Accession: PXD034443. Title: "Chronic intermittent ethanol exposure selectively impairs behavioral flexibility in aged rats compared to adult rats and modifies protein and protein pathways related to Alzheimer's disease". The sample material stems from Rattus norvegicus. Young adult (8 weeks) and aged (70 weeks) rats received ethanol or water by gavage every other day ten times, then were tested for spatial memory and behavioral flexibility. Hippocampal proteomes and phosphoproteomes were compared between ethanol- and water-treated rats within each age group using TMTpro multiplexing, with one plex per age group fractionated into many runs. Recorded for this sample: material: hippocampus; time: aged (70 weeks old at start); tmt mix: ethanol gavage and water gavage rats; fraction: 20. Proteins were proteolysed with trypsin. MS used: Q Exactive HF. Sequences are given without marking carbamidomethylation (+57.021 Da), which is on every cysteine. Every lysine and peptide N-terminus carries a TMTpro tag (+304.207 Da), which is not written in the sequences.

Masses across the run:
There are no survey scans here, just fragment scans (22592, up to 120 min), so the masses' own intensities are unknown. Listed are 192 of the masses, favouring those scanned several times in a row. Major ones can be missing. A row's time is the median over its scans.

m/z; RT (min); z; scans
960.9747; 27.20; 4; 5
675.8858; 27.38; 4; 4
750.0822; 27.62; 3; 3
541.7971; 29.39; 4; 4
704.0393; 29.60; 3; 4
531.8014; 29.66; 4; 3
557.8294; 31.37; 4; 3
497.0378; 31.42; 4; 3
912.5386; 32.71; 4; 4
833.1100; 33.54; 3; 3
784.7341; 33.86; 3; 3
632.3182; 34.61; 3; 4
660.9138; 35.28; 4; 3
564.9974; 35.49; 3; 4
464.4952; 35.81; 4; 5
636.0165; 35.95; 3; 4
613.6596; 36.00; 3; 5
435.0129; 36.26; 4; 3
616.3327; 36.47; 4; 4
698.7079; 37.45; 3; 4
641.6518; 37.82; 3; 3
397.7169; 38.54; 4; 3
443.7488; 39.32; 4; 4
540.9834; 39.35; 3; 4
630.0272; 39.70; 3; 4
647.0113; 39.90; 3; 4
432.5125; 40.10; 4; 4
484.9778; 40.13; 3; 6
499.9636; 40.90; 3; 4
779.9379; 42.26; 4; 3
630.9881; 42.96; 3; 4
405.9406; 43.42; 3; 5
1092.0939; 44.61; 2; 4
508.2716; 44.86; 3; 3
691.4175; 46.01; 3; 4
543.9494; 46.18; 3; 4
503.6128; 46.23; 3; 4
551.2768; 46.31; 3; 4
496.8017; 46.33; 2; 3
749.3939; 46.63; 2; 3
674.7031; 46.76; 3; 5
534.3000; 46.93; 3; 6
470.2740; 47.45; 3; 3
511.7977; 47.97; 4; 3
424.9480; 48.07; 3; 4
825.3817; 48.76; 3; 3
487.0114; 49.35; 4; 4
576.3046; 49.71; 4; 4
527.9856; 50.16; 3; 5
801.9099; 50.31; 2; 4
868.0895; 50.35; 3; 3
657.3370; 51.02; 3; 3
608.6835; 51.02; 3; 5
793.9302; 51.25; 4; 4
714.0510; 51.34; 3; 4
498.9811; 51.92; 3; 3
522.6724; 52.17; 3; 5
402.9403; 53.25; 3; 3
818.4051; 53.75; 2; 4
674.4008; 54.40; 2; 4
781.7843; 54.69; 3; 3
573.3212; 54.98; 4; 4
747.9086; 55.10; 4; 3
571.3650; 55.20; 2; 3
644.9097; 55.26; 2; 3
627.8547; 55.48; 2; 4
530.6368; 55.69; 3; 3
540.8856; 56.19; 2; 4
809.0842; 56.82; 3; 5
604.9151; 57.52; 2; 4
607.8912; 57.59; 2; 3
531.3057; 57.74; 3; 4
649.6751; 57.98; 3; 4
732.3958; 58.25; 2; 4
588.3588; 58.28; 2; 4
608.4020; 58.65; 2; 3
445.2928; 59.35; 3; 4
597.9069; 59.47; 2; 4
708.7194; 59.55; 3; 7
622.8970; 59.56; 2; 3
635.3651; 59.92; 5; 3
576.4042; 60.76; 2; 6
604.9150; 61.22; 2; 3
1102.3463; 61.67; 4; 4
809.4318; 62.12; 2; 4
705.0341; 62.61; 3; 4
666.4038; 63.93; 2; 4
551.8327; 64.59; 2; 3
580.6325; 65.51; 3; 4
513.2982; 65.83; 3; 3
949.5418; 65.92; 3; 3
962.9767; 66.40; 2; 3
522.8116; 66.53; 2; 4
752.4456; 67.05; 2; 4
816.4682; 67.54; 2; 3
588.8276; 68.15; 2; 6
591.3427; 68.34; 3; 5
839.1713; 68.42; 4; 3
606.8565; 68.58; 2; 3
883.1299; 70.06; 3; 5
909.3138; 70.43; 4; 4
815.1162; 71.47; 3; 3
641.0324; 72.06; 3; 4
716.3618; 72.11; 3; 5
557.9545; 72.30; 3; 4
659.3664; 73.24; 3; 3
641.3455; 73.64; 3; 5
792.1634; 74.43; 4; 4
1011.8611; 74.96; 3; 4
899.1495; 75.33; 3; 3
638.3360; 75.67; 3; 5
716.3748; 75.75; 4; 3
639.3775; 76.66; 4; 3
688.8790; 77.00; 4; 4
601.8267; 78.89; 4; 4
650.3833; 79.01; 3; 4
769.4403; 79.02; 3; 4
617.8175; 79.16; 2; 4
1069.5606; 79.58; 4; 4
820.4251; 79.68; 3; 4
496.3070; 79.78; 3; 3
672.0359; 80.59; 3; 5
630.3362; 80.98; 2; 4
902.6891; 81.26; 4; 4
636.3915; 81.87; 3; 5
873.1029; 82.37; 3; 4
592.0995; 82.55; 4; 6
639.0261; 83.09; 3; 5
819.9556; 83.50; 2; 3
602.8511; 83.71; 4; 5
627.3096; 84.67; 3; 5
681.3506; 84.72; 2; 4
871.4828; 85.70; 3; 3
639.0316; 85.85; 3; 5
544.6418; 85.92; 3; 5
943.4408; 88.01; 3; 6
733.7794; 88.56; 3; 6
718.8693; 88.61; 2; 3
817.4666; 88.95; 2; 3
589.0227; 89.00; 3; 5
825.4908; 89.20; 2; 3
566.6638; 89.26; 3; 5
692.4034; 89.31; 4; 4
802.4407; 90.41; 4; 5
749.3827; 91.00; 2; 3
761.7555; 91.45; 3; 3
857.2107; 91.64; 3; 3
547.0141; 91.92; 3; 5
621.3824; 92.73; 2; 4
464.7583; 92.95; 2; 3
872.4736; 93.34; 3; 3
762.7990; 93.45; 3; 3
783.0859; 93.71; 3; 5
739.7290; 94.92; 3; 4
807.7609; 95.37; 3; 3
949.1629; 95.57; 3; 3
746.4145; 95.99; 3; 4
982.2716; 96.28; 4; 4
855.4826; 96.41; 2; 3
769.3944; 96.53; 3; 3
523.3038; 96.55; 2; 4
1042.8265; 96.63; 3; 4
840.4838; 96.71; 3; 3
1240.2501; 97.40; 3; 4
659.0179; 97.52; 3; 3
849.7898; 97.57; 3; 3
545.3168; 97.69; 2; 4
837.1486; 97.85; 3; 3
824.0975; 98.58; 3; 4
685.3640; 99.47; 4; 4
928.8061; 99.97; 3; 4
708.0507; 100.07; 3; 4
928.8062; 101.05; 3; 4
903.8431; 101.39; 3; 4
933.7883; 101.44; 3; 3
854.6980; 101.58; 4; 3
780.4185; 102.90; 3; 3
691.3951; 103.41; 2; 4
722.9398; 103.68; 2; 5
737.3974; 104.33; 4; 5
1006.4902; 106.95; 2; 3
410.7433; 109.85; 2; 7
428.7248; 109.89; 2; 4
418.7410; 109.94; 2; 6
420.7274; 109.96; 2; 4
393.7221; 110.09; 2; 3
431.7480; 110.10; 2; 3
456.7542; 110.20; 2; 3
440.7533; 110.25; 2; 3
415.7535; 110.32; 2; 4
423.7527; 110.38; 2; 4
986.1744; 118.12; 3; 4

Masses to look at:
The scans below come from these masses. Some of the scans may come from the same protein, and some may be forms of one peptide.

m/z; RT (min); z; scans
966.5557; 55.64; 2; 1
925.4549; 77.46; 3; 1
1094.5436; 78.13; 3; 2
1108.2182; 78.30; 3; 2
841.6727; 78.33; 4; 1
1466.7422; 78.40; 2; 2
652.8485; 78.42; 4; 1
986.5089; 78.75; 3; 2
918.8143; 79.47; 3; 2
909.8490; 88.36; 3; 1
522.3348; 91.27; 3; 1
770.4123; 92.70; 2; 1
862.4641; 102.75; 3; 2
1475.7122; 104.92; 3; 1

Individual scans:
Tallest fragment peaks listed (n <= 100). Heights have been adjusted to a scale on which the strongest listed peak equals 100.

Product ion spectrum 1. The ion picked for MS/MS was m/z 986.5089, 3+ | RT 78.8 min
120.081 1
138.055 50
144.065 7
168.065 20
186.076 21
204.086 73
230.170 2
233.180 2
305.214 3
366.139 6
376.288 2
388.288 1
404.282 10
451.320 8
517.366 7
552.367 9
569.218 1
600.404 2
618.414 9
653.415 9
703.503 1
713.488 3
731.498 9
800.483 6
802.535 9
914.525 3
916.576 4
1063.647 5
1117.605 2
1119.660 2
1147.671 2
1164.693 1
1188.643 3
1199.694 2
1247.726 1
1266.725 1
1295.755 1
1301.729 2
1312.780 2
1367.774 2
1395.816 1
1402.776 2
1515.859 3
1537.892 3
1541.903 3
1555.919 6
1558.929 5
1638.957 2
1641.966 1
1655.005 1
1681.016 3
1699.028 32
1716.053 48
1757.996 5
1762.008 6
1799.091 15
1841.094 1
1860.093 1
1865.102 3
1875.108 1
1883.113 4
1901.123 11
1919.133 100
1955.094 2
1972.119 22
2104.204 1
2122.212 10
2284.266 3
Ions assigned: {"451.320": "y1", "552.367": "y2", "653.415": "y3", "800.483": "y4", "914.525": "y5", "1199.694": "y8", "1312.780": "y9", "404.282": "b1", "517.366": "b2", "618.414": "b3", "731.498": "b4", "802.535": "b5", "916.576": "b6", "1063.647": "b7", "1164.693": "b8", "1295.755": "y9-17", "600.404": "b3-18", "713.488": "b4-18", "1147.671": "b8-17", "1247.726": "b9-18", "376.288": "a1", "703.503": "a4", "138.055": "HexNAc fragment oxonium", "144.065": "HexNAc fragment oxonium", "168.065": "HexNAc-2H2O oxonium", "186.076": "HexNAc-H2O oxonium", "204.086": "HexNAc oxonium", "366.139": "HexHexNAc oxonium", "1716.053": "Y0", "1919.133": "Y1", "2122.212": "Y2", "2284.266": "Y3", "120.081": "Imm-F", "305.214": "cleaved tag"}
Peptide matches:
* VLTLANFTTK plus an N-glycan near 1241 Da; its composition is open, highly likely, 90%
From: Thy-1 membrane glycoprotein (Thy1, P01830)

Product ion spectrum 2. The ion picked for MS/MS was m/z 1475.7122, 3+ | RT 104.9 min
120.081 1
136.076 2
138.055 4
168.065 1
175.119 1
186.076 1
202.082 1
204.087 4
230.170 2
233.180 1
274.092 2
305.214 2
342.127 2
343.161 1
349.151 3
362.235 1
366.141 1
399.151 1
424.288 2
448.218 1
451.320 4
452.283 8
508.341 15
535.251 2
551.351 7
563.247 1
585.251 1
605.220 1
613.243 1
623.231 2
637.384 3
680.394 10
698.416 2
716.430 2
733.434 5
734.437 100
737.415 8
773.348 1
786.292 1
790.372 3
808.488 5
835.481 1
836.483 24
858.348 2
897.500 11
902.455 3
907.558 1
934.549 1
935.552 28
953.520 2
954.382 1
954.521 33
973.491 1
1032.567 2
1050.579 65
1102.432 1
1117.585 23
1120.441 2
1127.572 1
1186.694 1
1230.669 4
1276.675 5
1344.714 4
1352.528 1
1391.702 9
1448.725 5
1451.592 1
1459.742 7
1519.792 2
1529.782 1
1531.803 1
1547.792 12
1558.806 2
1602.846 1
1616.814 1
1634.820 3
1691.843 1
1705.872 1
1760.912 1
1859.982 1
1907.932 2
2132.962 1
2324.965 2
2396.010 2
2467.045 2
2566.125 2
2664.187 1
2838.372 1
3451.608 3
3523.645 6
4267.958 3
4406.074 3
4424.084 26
Ions assigned: {"451.320": "y1", "508.341": "y2", "637.384": "y3", "734.437": "y4", "897.500": "y5", "954.521": "y6", "1117.585": "y7", "1230.669": "y8", "1344.714": "y9", "1459.742": "y10", "1558.806": "y11", "1705.872": "y12", "452.283": "b1", "551.351": "b2", "680.394": "b3", "737.415": "b4", "836.483": "b5", "935.552": "b6", "1050.579": "b7", "1276.675": "b9", "1391.702": "b10", "1448.725": "b11", "1547.792": "b12", "1634.820": "b13", "1691.843": "b14", "1907.932": "b16", "716.430": "y4-18", "1032.567": "b7-18", "1529.782": "b12-18", "1616.814": "b13-18", "424.288": "a1", "808.488": "a5", "907.558": "a6", "1519.792": "a12", "202.082": "internal SN", "342.127": "internal DPE", "343.161": "internal DNL", "349.151": "internal SNF", "399.151": "internal PEDG", "448.218": "internal VSNF", "585.251": "internal PEDGVS", "120.081": "Imm-F", "136.076": "Imm-Y", "305.214": "cleaved tag"}
Peptide matches:
* FVEGVVDPEDGVSGTDFDYSVSNFVDNLYGYPEGK, almost certain, 99%
From: Neuroligin-3 (Nlgn3, Q62889)

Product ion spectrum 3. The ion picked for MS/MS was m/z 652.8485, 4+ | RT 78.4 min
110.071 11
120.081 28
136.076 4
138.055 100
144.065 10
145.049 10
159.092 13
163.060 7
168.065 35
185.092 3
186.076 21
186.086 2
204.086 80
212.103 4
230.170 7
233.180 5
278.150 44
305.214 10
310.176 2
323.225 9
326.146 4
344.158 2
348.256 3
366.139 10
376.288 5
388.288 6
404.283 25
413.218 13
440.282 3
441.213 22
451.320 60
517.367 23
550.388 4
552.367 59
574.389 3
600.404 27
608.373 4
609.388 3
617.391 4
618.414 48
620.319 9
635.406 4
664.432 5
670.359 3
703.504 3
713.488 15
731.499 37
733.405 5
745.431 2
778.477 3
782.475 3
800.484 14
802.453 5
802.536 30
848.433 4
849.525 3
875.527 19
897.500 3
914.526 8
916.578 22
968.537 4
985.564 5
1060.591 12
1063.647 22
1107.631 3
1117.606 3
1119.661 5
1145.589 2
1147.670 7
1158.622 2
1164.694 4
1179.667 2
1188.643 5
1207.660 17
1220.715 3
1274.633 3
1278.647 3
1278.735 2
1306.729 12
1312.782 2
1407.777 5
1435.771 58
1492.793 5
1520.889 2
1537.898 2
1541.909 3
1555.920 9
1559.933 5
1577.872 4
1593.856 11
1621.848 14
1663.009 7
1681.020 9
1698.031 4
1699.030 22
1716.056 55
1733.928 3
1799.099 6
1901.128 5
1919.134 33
Ions assigned: {"451.320": "y1", "552.367": "y2", "800.484": "y4", "914.526": "y5", "985.564": "y6", "1312.782": "y9", "404.283": "b1", "517.367": "b2", "618.414": "b3", "731.499": "b4", "802.536": "b5", "916.578": "b6", "1063.647": "b7", "1164.694": "b8", "635.406": "y3-18", "782.475": "y4-18", "897.500": "y5-17", "968.537": "y6-17", "600.404": "b3-18", "713.488": "b4-18", "1147.670": "b8-17", "376.288": "a1", "703.504": "a4", "138.055": "HexNAc fragment oxonium", "144.065": "HexNAc fragment oxonium", "168.065": "HexNAc-2H2O oxonium", "186.076": "HexNAc-H2O oxonium", "204.086": "HexNAc oxonium", "366.139": "HexHexNAc oxonium", "1716.056": "Y0", "1919.134": "Y1", "186.086": "internal AN", "120.081": "Imm-F", "305.214": "cleaved tag"}
Peptide matches:
* VLTLAN(+892.32)FTTK, highly likely, 90%
From: Thy-1 membrane glycoprotein (Thy1, P01830)

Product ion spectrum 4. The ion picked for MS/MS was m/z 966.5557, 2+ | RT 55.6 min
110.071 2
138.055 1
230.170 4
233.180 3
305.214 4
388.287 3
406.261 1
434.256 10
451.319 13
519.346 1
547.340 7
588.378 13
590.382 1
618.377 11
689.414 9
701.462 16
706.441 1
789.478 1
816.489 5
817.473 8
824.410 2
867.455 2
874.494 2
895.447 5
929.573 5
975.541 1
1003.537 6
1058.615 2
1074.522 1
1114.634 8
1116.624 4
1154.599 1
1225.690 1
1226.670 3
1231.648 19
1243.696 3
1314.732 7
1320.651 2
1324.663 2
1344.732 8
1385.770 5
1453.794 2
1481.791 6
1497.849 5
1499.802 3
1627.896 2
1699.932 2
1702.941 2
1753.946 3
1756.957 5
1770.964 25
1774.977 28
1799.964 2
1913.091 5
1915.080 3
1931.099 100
Ions assigned: {"451.319": "y1", "588.378": "y2", "701.462": "y3", "816.489": "y4", "929.573": "y5", "1058.615": "y6", "1243.696": "y8", "1314.732": "y9", "1385.770": "y10", "434.256": "b1", "547.340": "b2", "618.377": "b3", "689.414": "b4", "817.473": "b5", "874.494": "b6", "1003.537": "b7", "1116.624": "b8", "1231.648": "b9", "1344.732": "b10", "1481.791": "b11", "1225.690": "y8-18", "1226.670": "y8-17", "406.261": "a1", "519.346": "a2", "590.382": "a3", "789.478": "a5", "975.541": "a7", "1453.794": "a11", "110.071": "Imm-H", "305.214": "cleaved tag"}
Peptide matches:
* ELAAQGELDLHK, almost certain, 99%
From: Phosphodiesterase (Pde1a, A0A8I5Y792)

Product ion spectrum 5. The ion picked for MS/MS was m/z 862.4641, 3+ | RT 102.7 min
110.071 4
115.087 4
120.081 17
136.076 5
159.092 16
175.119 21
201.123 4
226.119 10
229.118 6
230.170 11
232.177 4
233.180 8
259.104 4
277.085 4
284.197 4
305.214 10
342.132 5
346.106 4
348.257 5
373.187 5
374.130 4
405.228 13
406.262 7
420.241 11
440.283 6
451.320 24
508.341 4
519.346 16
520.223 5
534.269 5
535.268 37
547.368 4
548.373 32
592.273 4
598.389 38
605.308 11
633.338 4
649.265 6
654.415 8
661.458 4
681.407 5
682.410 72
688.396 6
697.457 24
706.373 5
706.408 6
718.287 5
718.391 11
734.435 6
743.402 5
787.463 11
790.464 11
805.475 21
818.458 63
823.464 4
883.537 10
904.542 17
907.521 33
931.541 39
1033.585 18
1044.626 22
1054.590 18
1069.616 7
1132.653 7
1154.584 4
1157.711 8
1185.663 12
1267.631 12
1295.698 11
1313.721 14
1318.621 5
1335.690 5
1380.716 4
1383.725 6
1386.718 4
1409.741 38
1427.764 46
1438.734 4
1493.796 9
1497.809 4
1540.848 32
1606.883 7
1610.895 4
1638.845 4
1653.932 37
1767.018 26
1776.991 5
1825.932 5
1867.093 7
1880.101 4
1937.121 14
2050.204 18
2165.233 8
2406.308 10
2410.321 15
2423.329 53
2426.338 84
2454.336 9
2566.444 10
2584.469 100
Ions assigned: {"451.320": "y1", "598.389": "y2", "697.457": "y3", "883.537": "y4", "1069.616": "y5", "406.262": "b1", "519.346": "b2", "682.410": "b3", "907.521": "b5", "1054.590": "b6", "1638.845": "b11-64", "654.415": "a3", "373.187": "internal PQF", "520.223": "internal PQFM(+15.99)", "649.265": "internal PQFM(+15.99)E", "120.081": "Imm-F", "136.076": "Imm-Y", "159.092": "Imm-W", "305.214": "cleaved tag"}
Peptide matches:
* TLYPQFM(+15.99)ESVWWVFK, almost certain, 99%
From: Isoleucine--tRNA ligase, cytoplasmic (Iars1, F1LS86)

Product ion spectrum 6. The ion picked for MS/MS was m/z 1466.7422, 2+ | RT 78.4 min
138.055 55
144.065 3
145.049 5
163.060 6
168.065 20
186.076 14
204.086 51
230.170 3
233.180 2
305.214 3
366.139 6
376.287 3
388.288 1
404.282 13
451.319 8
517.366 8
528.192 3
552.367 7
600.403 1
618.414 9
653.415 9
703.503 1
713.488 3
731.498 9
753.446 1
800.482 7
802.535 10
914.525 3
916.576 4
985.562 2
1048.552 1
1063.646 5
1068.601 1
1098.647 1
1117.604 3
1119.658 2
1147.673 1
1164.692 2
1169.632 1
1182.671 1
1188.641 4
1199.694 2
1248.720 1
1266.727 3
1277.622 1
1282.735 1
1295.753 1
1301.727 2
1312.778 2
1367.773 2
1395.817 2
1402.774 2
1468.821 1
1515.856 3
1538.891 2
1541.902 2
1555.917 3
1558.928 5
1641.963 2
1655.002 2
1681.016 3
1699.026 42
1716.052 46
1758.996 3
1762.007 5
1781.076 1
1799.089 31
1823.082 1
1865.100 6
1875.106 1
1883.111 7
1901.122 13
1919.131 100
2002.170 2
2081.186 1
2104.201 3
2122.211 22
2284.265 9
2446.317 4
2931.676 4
Ions assigned: {"451.319": "y1", "552.367": "y2", "653.415": "y3", "800.482": "y4", "914.525": "y5", "985.562": "y6", "1098.647": "y7", "1199.694": "y8", "1312.778": "y9", "404.282": "b1", "517.366": "b2", "618.414": "b3", "731.498": "b4", "802.535": "b5", "916.576": "b6", "1063.646": "b7", "1164.692": "b8", "1182.671": "y8-17", "1295.753": "y9-17", "600.403": "b3-18", "713.488": "b4-18", "1147.673": "b8-17", "1248.720": "b9-17", "376.287": "a1", "703.503": "a4", "138.055": "HexNAc fragment oxonium", "144.065": "HexNAc fragment oxonium", "168.065": "HexNAc-2H2O oxonium", "186.076": "HexNAc-H2O oxonium", "204.086": "HexNAc oxonium", "366.139": "HexHexNAc oxonium", "528.192": "Hex2HexNAc oxonium", "1716.052": "Y0", "1919.131": "Y1", "2122.211": "Y2", "2284.265": "Y3", "2446.317": "Y4", "305.214": "cleaved tag"}
Peptide matches:
* VLTLAN(+1216.42)FTTK, highly likely, 90%
From: Thy-1 membrane glycoprotein (Thy1, P01830)

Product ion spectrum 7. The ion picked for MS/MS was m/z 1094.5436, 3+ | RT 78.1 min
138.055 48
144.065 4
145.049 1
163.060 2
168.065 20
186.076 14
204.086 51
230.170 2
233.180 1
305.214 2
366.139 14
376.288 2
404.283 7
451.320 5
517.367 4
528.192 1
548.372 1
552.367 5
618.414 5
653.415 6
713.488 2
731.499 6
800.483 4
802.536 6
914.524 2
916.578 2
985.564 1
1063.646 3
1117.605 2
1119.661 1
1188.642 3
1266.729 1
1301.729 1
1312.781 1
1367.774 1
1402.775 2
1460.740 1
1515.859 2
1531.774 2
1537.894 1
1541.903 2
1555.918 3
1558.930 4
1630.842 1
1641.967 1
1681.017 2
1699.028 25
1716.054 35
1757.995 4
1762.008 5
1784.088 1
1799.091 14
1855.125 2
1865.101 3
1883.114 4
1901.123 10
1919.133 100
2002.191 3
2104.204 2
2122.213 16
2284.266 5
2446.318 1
Ions assigned: {"451.320": "y1", "552.367": "y2", "653.415": "y3", "800.483": "y4", "914.524": "y5", "985.564": "y6", "1312.781": "y9", "404.283": "b1", "517.367": "b2", "618.414": "b3", "731.499": "b4", "802.536": "b5", "916.578": "b6", "1063.646": "b7", "713.488": "b4-18", "376.288": "a1", "138.055": "HexNAc fragment oxonium", "144.065": "HexNAc fragment oxonium", "168.065": "HexNAc-2H2O oxonium", "186.076": "HexNAc-H2O oxonium", "204.086": "HexNAc oxonium", "366.139": "HexHexNAc oxonium", "528.192": "Hex2HexNAc oxonium", "1716.054": "Y0", "1919.133": "Y1", "2122.213": "Y2", "2284.266": "Y3", "2446.318": "Y4", "305.214": "cleaved tag"}
Peptide matches:
* VLTLANFTTK, glycosylated (about 1566 Da of glycan, composition uncertain), highly likely, 90%
From: Thy-1 membrane glycoprotein (Thy1, P01830)

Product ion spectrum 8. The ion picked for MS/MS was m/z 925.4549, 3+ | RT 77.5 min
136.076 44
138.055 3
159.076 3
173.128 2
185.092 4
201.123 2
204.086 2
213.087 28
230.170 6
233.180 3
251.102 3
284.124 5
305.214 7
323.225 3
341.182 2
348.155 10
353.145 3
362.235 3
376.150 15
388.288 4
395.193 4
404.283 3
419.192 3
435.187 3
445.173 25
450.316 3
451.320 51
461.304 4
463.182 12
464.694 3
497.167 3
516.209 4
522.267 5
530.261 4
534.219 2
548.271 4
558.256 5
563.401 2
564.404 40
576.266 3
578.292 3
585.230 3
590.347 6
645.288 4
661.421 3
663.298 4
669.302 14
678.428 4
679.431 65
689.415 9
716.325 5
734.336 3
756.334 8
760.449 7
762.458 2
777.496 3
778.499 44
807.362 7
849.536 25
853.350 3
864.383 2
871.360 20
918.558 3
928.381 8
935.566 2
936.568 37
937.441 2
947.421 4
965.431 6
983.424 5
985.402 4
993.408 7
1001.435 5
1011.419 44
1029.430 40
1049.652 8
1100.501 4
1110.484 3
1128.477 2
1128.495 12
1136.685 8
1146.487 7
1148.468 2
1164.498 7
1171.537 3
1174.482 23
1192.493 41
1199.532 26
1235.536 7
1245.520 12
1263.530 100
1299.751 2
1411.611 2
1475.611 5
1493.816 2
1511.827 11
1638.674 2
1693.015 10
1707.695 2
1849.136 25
Ions assigned: {"451.320": "y1", "564.404": "y2", "679.431": "y3", "778.499": "y4", "849.536": "y5", "936.568": "y6", "1049.652": "y7", "1136.685": "y8", "1299.751": "y9", "1511.827": "y11", "362.235": "b1", "522.267": "b2", "669.302": "b3", "756.334": "b4", "871.360": "b5", "928.381": "b6", "1029.430": "b7", "1192.493": "b8", "1263.530": "b9", "1475.611": "b11", "1638.674": "b12", "661.421": "y3-18", "918.558": "y6-18", "1493.816": "y11-18", "807.362": "b5-64", "853.350": "b5-18", "864.383": "b6-64", "965.431": "b7-64", "1011.419": "b7-18", "1128.495": "b8-64", "1174.482": "b8-18", "1199.532": "b9-64", "1245.520": "b9-18", "1411.611": "b11-64", "1707.695": "b13-18", "1001.435": "a7", "1164.498": "a8", "1235.536": "a9", "159.076": "internal GT", "173.128": "internal SL-28", "185.092": "internal PD-28", "201.123": "internal SL", "213.087": "internal PD", "251.102": "internal YS", "284.124": "internal APD", "376.150": "internal PDY", "463.182": "internal PDYS", "576.266": "internal PDYSL", "663.298": "internal PDYSLS", "136.076": "Imm-Y", "305.214": "cleaved tag"}
Peptide matches:
* GCM(+15.99)SDGTYAPDYSLSAVDLK, almost certain, 99%
From: Phosphodiesterase (Pde1a, A0A8I5Y792)

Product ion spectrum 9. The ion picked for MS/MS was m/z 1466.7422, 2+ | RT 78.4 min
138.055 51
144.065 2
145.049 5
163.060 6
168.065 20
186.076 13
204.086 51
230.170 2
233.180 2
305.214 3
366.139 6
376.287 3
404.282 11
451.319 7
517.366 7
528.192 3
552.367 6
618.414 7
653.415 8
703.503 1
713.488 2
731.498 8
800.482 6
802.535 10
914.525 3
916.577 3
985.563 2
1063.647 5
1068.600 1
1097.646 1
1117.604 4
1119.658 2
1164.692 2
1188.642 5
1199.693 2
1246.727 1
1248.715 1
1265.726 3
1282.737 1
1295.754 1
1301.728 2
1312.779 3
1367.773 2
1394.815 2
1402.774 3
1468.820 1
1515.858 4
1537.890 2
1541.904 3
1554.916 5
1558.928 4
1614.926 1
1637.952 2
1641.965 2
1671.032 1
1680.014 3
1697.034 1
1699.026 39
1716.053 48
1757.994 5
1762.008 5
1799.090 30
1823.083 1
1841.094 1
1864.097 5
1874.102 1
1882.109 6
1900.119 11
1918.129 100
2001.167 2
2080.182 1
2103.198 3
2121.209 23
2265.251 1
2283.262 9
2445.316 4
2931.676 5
Ions assigned: none made
Peptide matches: no peptide assigned

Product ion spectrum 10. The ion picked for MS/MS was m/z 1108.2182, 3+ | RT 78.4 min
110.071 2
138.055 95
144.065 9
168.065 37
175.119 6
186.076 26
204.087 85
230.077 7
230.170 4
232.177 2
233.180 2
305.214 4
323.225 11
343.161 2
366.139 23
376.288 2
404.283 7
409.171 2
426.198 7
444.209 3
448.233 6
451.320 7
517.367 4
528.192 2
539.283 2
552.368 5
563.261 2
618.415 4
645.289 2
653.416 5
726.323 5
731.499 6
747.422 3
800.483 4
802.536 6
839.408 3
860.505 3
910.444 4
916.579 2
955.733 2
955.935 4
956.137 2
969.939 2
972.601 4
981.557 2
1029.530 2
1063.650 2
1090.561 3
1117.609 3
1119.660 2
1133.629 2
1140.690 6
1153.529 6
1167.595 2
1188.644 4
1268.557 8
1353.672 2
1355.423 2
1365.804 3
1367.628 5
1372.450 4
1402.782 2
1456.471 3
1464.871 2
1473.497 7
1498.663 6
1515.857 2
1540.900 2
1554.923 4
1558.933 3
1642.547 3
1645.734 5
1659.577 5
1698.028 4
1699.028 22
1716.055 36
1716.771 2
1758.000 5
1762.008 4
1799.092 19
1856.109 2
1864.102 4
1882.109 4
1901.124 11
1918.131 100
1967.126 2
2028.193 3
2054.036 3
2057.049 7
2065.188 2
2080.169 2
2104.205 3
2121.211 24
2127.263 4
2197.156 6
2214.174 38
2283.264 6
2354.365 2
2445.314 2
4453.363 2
Ions assigned: {"451.320": "y1", "552.368": "y2", "653.416": "y3", "800.483": "y4", "404.283": "b1", "517.367": "b2", "618.415": "b3", "731.499": "b4", "802.536": "b5", "916.579": "b6", "1063.650": "b7", "376.288": "a1", "138.055": "HexNAc fragment oxonium", "144.065": "HexNAc fragment oxonium", "168.065": "HexNAc-2H2O oxonium", "186.076": "HexNAc-H2O oxonium", "204.087": "HexNAc oxonium", "366.139": "HexHexNAc oxonium", "528.192": "Hex2HexNAc oxonium", "1716.055": "Y0", "2065.188": "Y1+Fuc", "305.214": "cleaved tag"}
Peptide matches:
* VLTLAN(+1606.59)FTTK, highly likely, 90%
From: Thy-1 membrane glycoprotein (Thy1, P01830)

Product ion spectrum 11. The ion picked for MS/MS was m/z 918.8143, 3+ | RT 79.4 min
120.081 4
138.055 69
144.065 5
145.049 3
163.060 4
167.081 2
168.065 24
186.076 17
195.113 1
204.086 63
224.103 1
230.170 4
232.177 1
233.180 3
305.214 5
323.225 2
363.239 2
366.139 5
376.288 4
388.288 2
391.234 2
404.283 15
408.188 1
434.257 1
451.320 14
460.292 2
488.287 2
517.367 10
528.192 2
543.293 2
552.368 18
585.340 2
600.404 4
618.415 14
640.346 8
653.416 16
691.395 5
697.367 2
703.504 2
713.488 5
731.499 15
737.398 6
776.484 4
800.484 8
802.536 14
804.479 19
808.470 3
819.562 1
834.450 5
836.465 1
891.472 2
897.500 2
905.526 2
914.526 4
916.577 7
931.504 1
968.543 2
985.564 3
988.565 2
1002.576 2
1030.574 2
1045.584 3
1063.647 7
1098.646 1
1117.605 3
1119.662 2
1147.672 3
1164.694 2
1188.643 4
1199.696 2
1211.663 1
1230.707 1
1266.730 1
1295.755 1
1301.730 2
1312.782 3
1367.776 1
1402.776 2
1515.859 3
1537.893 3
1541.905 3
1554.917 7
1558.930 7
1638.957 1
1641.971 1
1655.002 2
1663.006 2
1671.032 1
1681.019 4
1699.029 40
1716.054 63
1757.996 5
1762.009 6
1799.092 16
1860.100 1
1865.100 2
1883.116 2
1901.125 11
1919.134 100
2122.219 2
Ions assigned: {"451.320": "y1", "552.368": "y2", "653.416": "y3", "800.484": "y4", "914.526": "y5", "985.564": "y6", "1098.646": "y7", "1199.696": "y8", "1312.782": "y9", "404.283": "b1", "517.367": "b2", "618.415": "b3", "731.499": "b4", "802.536": "b5", "916.577": "b6", "1063.647": "b7", "1164.694": "b8", "897.500": "y5-17", "968.543": "y6-17", "1295.755": "y9-17", "600.404": "b3-18", "713.488": "b4-18", "1147.672": "b8-17", "376.288": "a1", "703.504": "a4", "138.055": "HexNAc fragment oxonium", "144.065": "HexNAc fragment oxonium", "168.065": "HexNAc-2H2O oxonium", "186.076": "HexNAc-H2O oxonium", "204.086": "HexNAc oxonium", "366.139": "HexHexNAc oxonium", "528.192": "Hex2HexNAc oxonium", "1716.054": "Y0", "1919.134": "Y1", "2122.219": "Y2", "120.081": "Imm-F", "305.214": "cleaved tag"}
Peptide matches:
* VLTLANFTTK, glycosylated (about 1038 Da of glycan, composition uncertain), highly likely, 90%
From: Thy-1 membrane glycoprotein (Thy1, P01830)

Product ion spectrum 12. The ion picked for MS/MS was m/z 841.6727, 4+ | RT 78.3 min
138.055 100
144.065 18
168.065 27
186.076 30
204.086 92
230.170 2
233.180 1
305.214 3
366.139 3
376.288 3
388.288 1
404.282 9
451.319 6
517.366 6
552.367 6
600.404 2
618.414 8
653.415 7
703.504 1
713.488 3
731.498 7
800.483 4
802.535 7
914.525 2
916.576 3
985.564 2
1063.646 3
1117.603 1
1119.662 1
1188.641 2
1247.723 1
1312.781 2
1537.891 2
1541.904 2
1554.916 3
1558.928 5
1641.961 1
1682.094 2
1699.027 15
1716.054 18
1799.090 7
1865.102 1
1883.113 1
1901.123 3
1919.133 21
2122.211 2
Ions assigned: {"451.319": "y1", "552.367": "y2", "653.415": "y3", "800.483": "y4", "914.525": "y5", "985.564": "y6", "1312.781": "y9", "404.282": "b1", "517.366": "b2", "618.414": "b3", "731.498": "b4", "802.535": "b5", "916.576": "b6", "1063.646": "b7", "600.404": "b3-18", "713.488": "b4-18", "1247.723": "b9-18", "376.288": "a1", "703.504": "a4", "138.055": "HexNAc fragment oxonium", "144.065": "HexNAc fragment oxonium", "168.065": "HexNAc-2H2O oxonium", "186.076": "HexNAc-H2O oxonium", "204.086": "HexNAc oxonium", "366.139": "HexHexNAc oxonium", "1716.054": "Y0", "1919.133": "Y1", "2122.211": "Y2", "305.214": "cleaved tag"}
Peptide matches:
* VLTLANFTTK carrying about 1648 Da of N-glycan of unsettled composition, highly likely, 90%
From: Thy-1 membrane glycoprotein (Thy1, P01830)

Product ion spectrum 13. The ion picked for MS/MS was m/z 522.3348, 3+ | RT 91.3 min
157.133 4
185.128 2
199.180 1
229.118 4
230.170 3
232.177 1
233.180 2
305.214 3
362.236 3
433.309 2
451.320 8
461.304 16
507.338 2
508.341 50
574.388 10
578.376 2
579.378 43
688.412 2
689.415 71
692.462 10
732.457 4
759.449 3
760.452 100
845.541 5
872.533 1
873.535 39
Ions assigned: {"451.320": "y1", "508.341": "y2", "579.378": "y3", "692.462": "y4", "362.236": "b1", "461.304": "b2", "574.388": "b3", "689.415": "b4", "760.452": "b5", "873.535": "b6", "433.309": "a2", "732.457": "a5", "845.541": "a6", "157.133": "internal AL-28", "185.128": "internal AL", "229.118": "internal LD", "305.214": "cleaved tag"}
Peptide matches:
* GVLDALLAGK, almost certain, 99%
From: Microtubule-associated protein 1S (Map1s, P0C5W1)

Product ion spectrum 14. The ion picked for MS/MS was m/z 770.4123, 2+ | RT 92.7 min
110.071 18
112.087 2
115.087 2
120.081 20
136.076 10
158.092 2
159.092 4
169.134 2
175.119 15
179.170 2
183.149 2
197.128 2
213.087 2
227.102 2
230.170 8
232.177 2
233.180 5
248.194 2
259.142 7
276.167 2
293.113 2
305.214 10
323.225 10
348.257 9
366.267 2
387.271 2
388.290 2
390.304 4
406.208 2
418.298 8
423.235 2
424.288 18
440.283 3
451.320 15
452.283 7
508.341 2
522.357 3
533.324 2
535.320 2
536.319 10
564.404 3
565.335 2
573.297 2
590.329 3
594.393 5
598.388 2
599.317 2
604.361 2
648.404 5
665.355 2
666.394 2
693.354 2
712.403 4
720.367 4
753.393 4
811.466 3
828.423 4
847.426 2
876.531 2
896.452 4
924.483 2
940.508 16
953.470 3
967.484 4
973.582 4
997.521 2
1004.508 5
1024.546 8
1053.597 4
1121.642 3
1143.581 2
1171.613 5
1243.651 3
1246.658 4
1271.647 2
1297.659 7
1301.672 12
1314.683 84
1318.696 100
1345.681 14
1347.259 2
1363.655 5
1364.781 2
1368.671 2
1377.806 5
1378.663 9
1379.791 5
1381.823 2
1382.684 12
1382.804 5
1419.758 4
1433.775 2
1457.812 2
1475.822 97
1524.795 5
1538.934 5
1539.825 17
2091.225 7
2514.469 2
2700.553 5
Ions assigned: {"175.119": "y1", "276.167": "y2", "423.235": "y3", "536.319": "y4", "665.355": "y5", "828.423": "y6", "452.283": "b1", "599.317": "b2", "712.403": "b3", "1004.508": "b5", "158.092": "y1-17", "259.142": "y2-17", "406.208": "y3-17", "924.483": "y7-17", "1024.546": "y8-64", "535.320": "b2-64", "648.404": "b3-64", "811.466": "b4-64", "940.508": "b5-64", "1053.597": "b6-64", "1246.658": "b7-18", "424.288": "a1", "1539.825": "prec", "112.087": "Imm-R-17", "120.081": "Imm-F", "136.076": "Imm-Y", "305.214": "cleaved tag"}
Peptide matches:
* FM(+15.99)IYELFTR, almost certain, 99%
From: Phosphodiesterase (Pde1a, A0A8I5Y792)

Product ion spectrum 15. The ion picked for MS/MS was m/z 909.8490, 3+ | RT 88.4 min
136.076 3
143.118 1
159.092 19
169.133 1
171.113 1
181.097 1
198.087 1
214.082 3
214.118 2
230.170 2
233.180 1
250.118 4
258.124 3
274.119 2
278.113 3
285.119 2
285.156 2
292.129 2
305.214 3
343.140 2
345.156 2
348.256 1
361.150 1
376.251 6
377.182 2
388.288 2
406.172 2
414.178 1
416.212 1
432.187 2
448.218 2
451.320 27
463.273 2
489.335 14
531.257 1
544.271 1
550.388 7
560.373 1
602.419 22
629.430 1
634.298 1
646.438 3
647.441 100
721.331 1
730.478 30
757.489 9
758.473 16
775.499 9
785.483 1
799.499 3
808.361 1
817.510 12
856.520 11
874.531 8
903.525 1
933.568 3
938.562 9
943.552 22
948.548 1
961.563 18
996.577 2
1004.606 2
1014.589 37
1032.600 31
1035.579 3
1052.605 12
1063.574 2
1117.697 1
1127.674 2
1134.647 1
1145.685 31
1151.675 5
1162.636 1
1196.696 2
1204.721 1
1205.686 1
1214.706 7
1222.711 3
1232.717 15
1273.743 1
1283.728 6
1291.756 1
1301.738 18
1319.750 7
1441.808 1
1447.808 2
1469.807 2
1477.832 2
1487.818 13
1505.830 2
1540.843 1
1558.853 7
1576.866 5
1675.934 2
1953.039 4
Ions assigned: {"451.320": "y1", "550.388": "y2", "647.441": "y3", "775.499": "y4", "938.562": "y5", "1052.605": "y6", "1151.675": "y7", "1222.711": "y8", "376.251": "b1", "489.335": "b2", "602.419": "b3", "730.478": "b4", "817.510": "b5", "874.531": "b6", "961.563": "b7", "1032.600": "b8", "1145.685": "b9", "1232.717": "b10", "1319.750": "b11", "1505.830": "b12", "1576.866": "b13", "1675.934": "b14", "1953.039": "b16", "629.430": "y3-18", "757.489": "y4-18", "758.473": "y4-17", "1035.579": "y6-17", "1134.647": "y7-17", "1205.686": "y8-17", "799.499": "b5-18", "856.520": "b6-18", "943.552": "b7-18", "1014.589": "b8-18", "1127.674": "b9-18", "1214.706": "b10-18", "1301.738": "b11-18", "1487.818": "b12-18", "1558.853": "b13-18", "348.256": "a1", "933.568": "a7", "1004.606": "a8", "1117.697": "a9", "1204.721": "a10", "1291.756": "a11", "1477.832": "a12", "143.118": "internal AV-28", "171.113": "internal AV", "214.118": "internal VN", "250.118": "internal NY-28", "258.124": "internal WA", "274.119": "internal SW", "278.113": "internal NY", "285.156": "internal AVN", "292.129": "internal YQ", "343.140": "internal SSW-18", "345.156": "internal SWA", "361.150": "internal SSW", "377.182": "internal VNY", "406.172": "internal NYQ", "432.187": "internal SSWA", "448.218": "internal AVNY", "136.076": "Imm-Y", "159.092": "Imm-W", "305.214": "cleaved tag"}
Peptide matches:
* AIIQSGSALSSWAVNYQPVK, almost certain, 99%
From: Neuroligin-3 (Nlgn3, Q62889)

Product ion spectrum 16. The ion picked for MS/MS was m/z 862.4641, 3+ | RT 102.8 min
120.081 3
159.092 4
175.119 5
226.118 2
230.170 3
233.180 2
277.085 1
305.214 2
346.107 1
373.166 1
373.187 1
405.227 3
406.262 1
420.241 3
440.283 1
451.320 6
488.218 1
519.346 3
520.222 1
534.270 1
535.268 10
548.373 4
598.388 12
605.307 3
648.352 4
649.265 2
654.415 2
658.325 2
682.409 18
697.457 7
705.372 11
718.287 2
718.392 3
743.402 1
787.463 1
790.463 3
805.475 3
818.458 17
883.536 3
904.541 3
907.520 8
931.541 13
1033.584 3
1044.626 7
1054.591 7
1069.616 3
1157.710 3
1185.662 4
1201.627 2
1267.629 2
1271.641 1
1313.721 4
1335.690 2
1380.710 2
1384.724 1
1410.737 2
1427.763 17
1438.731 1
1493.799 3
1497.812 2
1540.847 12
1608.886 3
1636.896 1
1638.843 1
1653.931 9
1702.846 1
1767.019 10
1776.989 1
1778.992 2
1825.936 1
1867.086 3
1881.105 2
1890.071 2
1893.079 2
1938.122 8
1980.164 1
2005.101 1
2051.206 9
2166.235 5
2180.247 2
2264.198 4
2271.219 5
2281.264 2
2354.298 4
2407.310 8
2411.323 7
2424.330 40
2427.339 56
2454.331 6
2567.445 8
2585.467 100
Same precursor as scan 5 and at about the same time. Shared peaks include scan 5's b3, b5, b6, y1, y2, y3, y4 and y5.
Ions assigned: {"451.320": "y1", "598.388": "y2", "697.457": "y3", "883.536": "y4", "1069.616": "y5", "406.262": "b1", "519.346": "b2", "682.409": "b3", "907.520": "b5", "1054.591": "b6", "1201.627": "b7", "1702.846": "b11", "1638.843": "b11-64", "654.415": "a3", "120.081": "Imm-F", "159.092": "Imm-W", "305.214": "cleaved tag"}
Peptide matches:
* TLYPQFM(+15.99)ESVWWVFK, highly likely, 90%
From: Isoleucine--tRNA ligase, cytoplasmic (Iars1, F1LS86)

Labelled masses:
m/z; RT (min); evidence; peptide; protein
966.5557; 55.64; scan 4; ELAAQGELDLHK; Pde1a
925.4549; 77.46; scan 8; GCM(+15.99)SDGTYAPDYSLSAVDLK; Pde1a
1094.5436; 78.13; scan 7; VLTLANFTTK, glycosylated (about 1566 Da of glycan, composition uncertain); Thy1
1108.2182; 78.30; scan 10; VLTLAN(+1606.59)FTTK; Thy1
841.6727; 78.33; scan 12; VLTLANFTTK carrying about 1648 Da of N-glycan of unsettled composition; Thy1
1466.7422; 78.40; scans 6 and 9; VLTLAN(+1216.42)FTTK; Thy1
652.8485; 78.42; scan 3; VLTLAN(+892.32)FTTK; Thy1
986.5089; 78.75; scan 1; VLTLANFTTK with an N-glycan of about 1241 Da, composition not settled; Thy1
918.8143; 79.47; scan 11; VLTLANFTTK carrying about 1038 Da of N-glycan of unsettled composition; Thy1
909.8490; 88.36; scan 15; AIIQSGSALSSWAVNYQPVK; Nlgn3
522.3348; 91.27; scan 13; GVLDALLAGK; Map1s
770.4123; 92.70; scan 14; FM(+15.99)IYELFTR; Pde1a
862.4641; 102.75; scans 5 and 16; TLYPQFM(+15.99)ESVWWVFK; Iars1
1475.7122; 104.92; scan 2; FVEGVVDPEDGVSGTDFDYSVSNFVDNLYGYPEGK; Nlgn3

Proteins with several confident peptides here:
- Scans 2 and 15: 2 peptides of Neuroligin-3 (Nlgn3, Q62889). These scans cover residues 310-329 and 413-447 of its 848 residues.
- Scans 4, 8 and 14: 3 peptides of Phosphodiesterase (Pde1a, A0A8I5Y792). These scans cover residues 201-209, 502-521 and 540-551 of its 565 residues.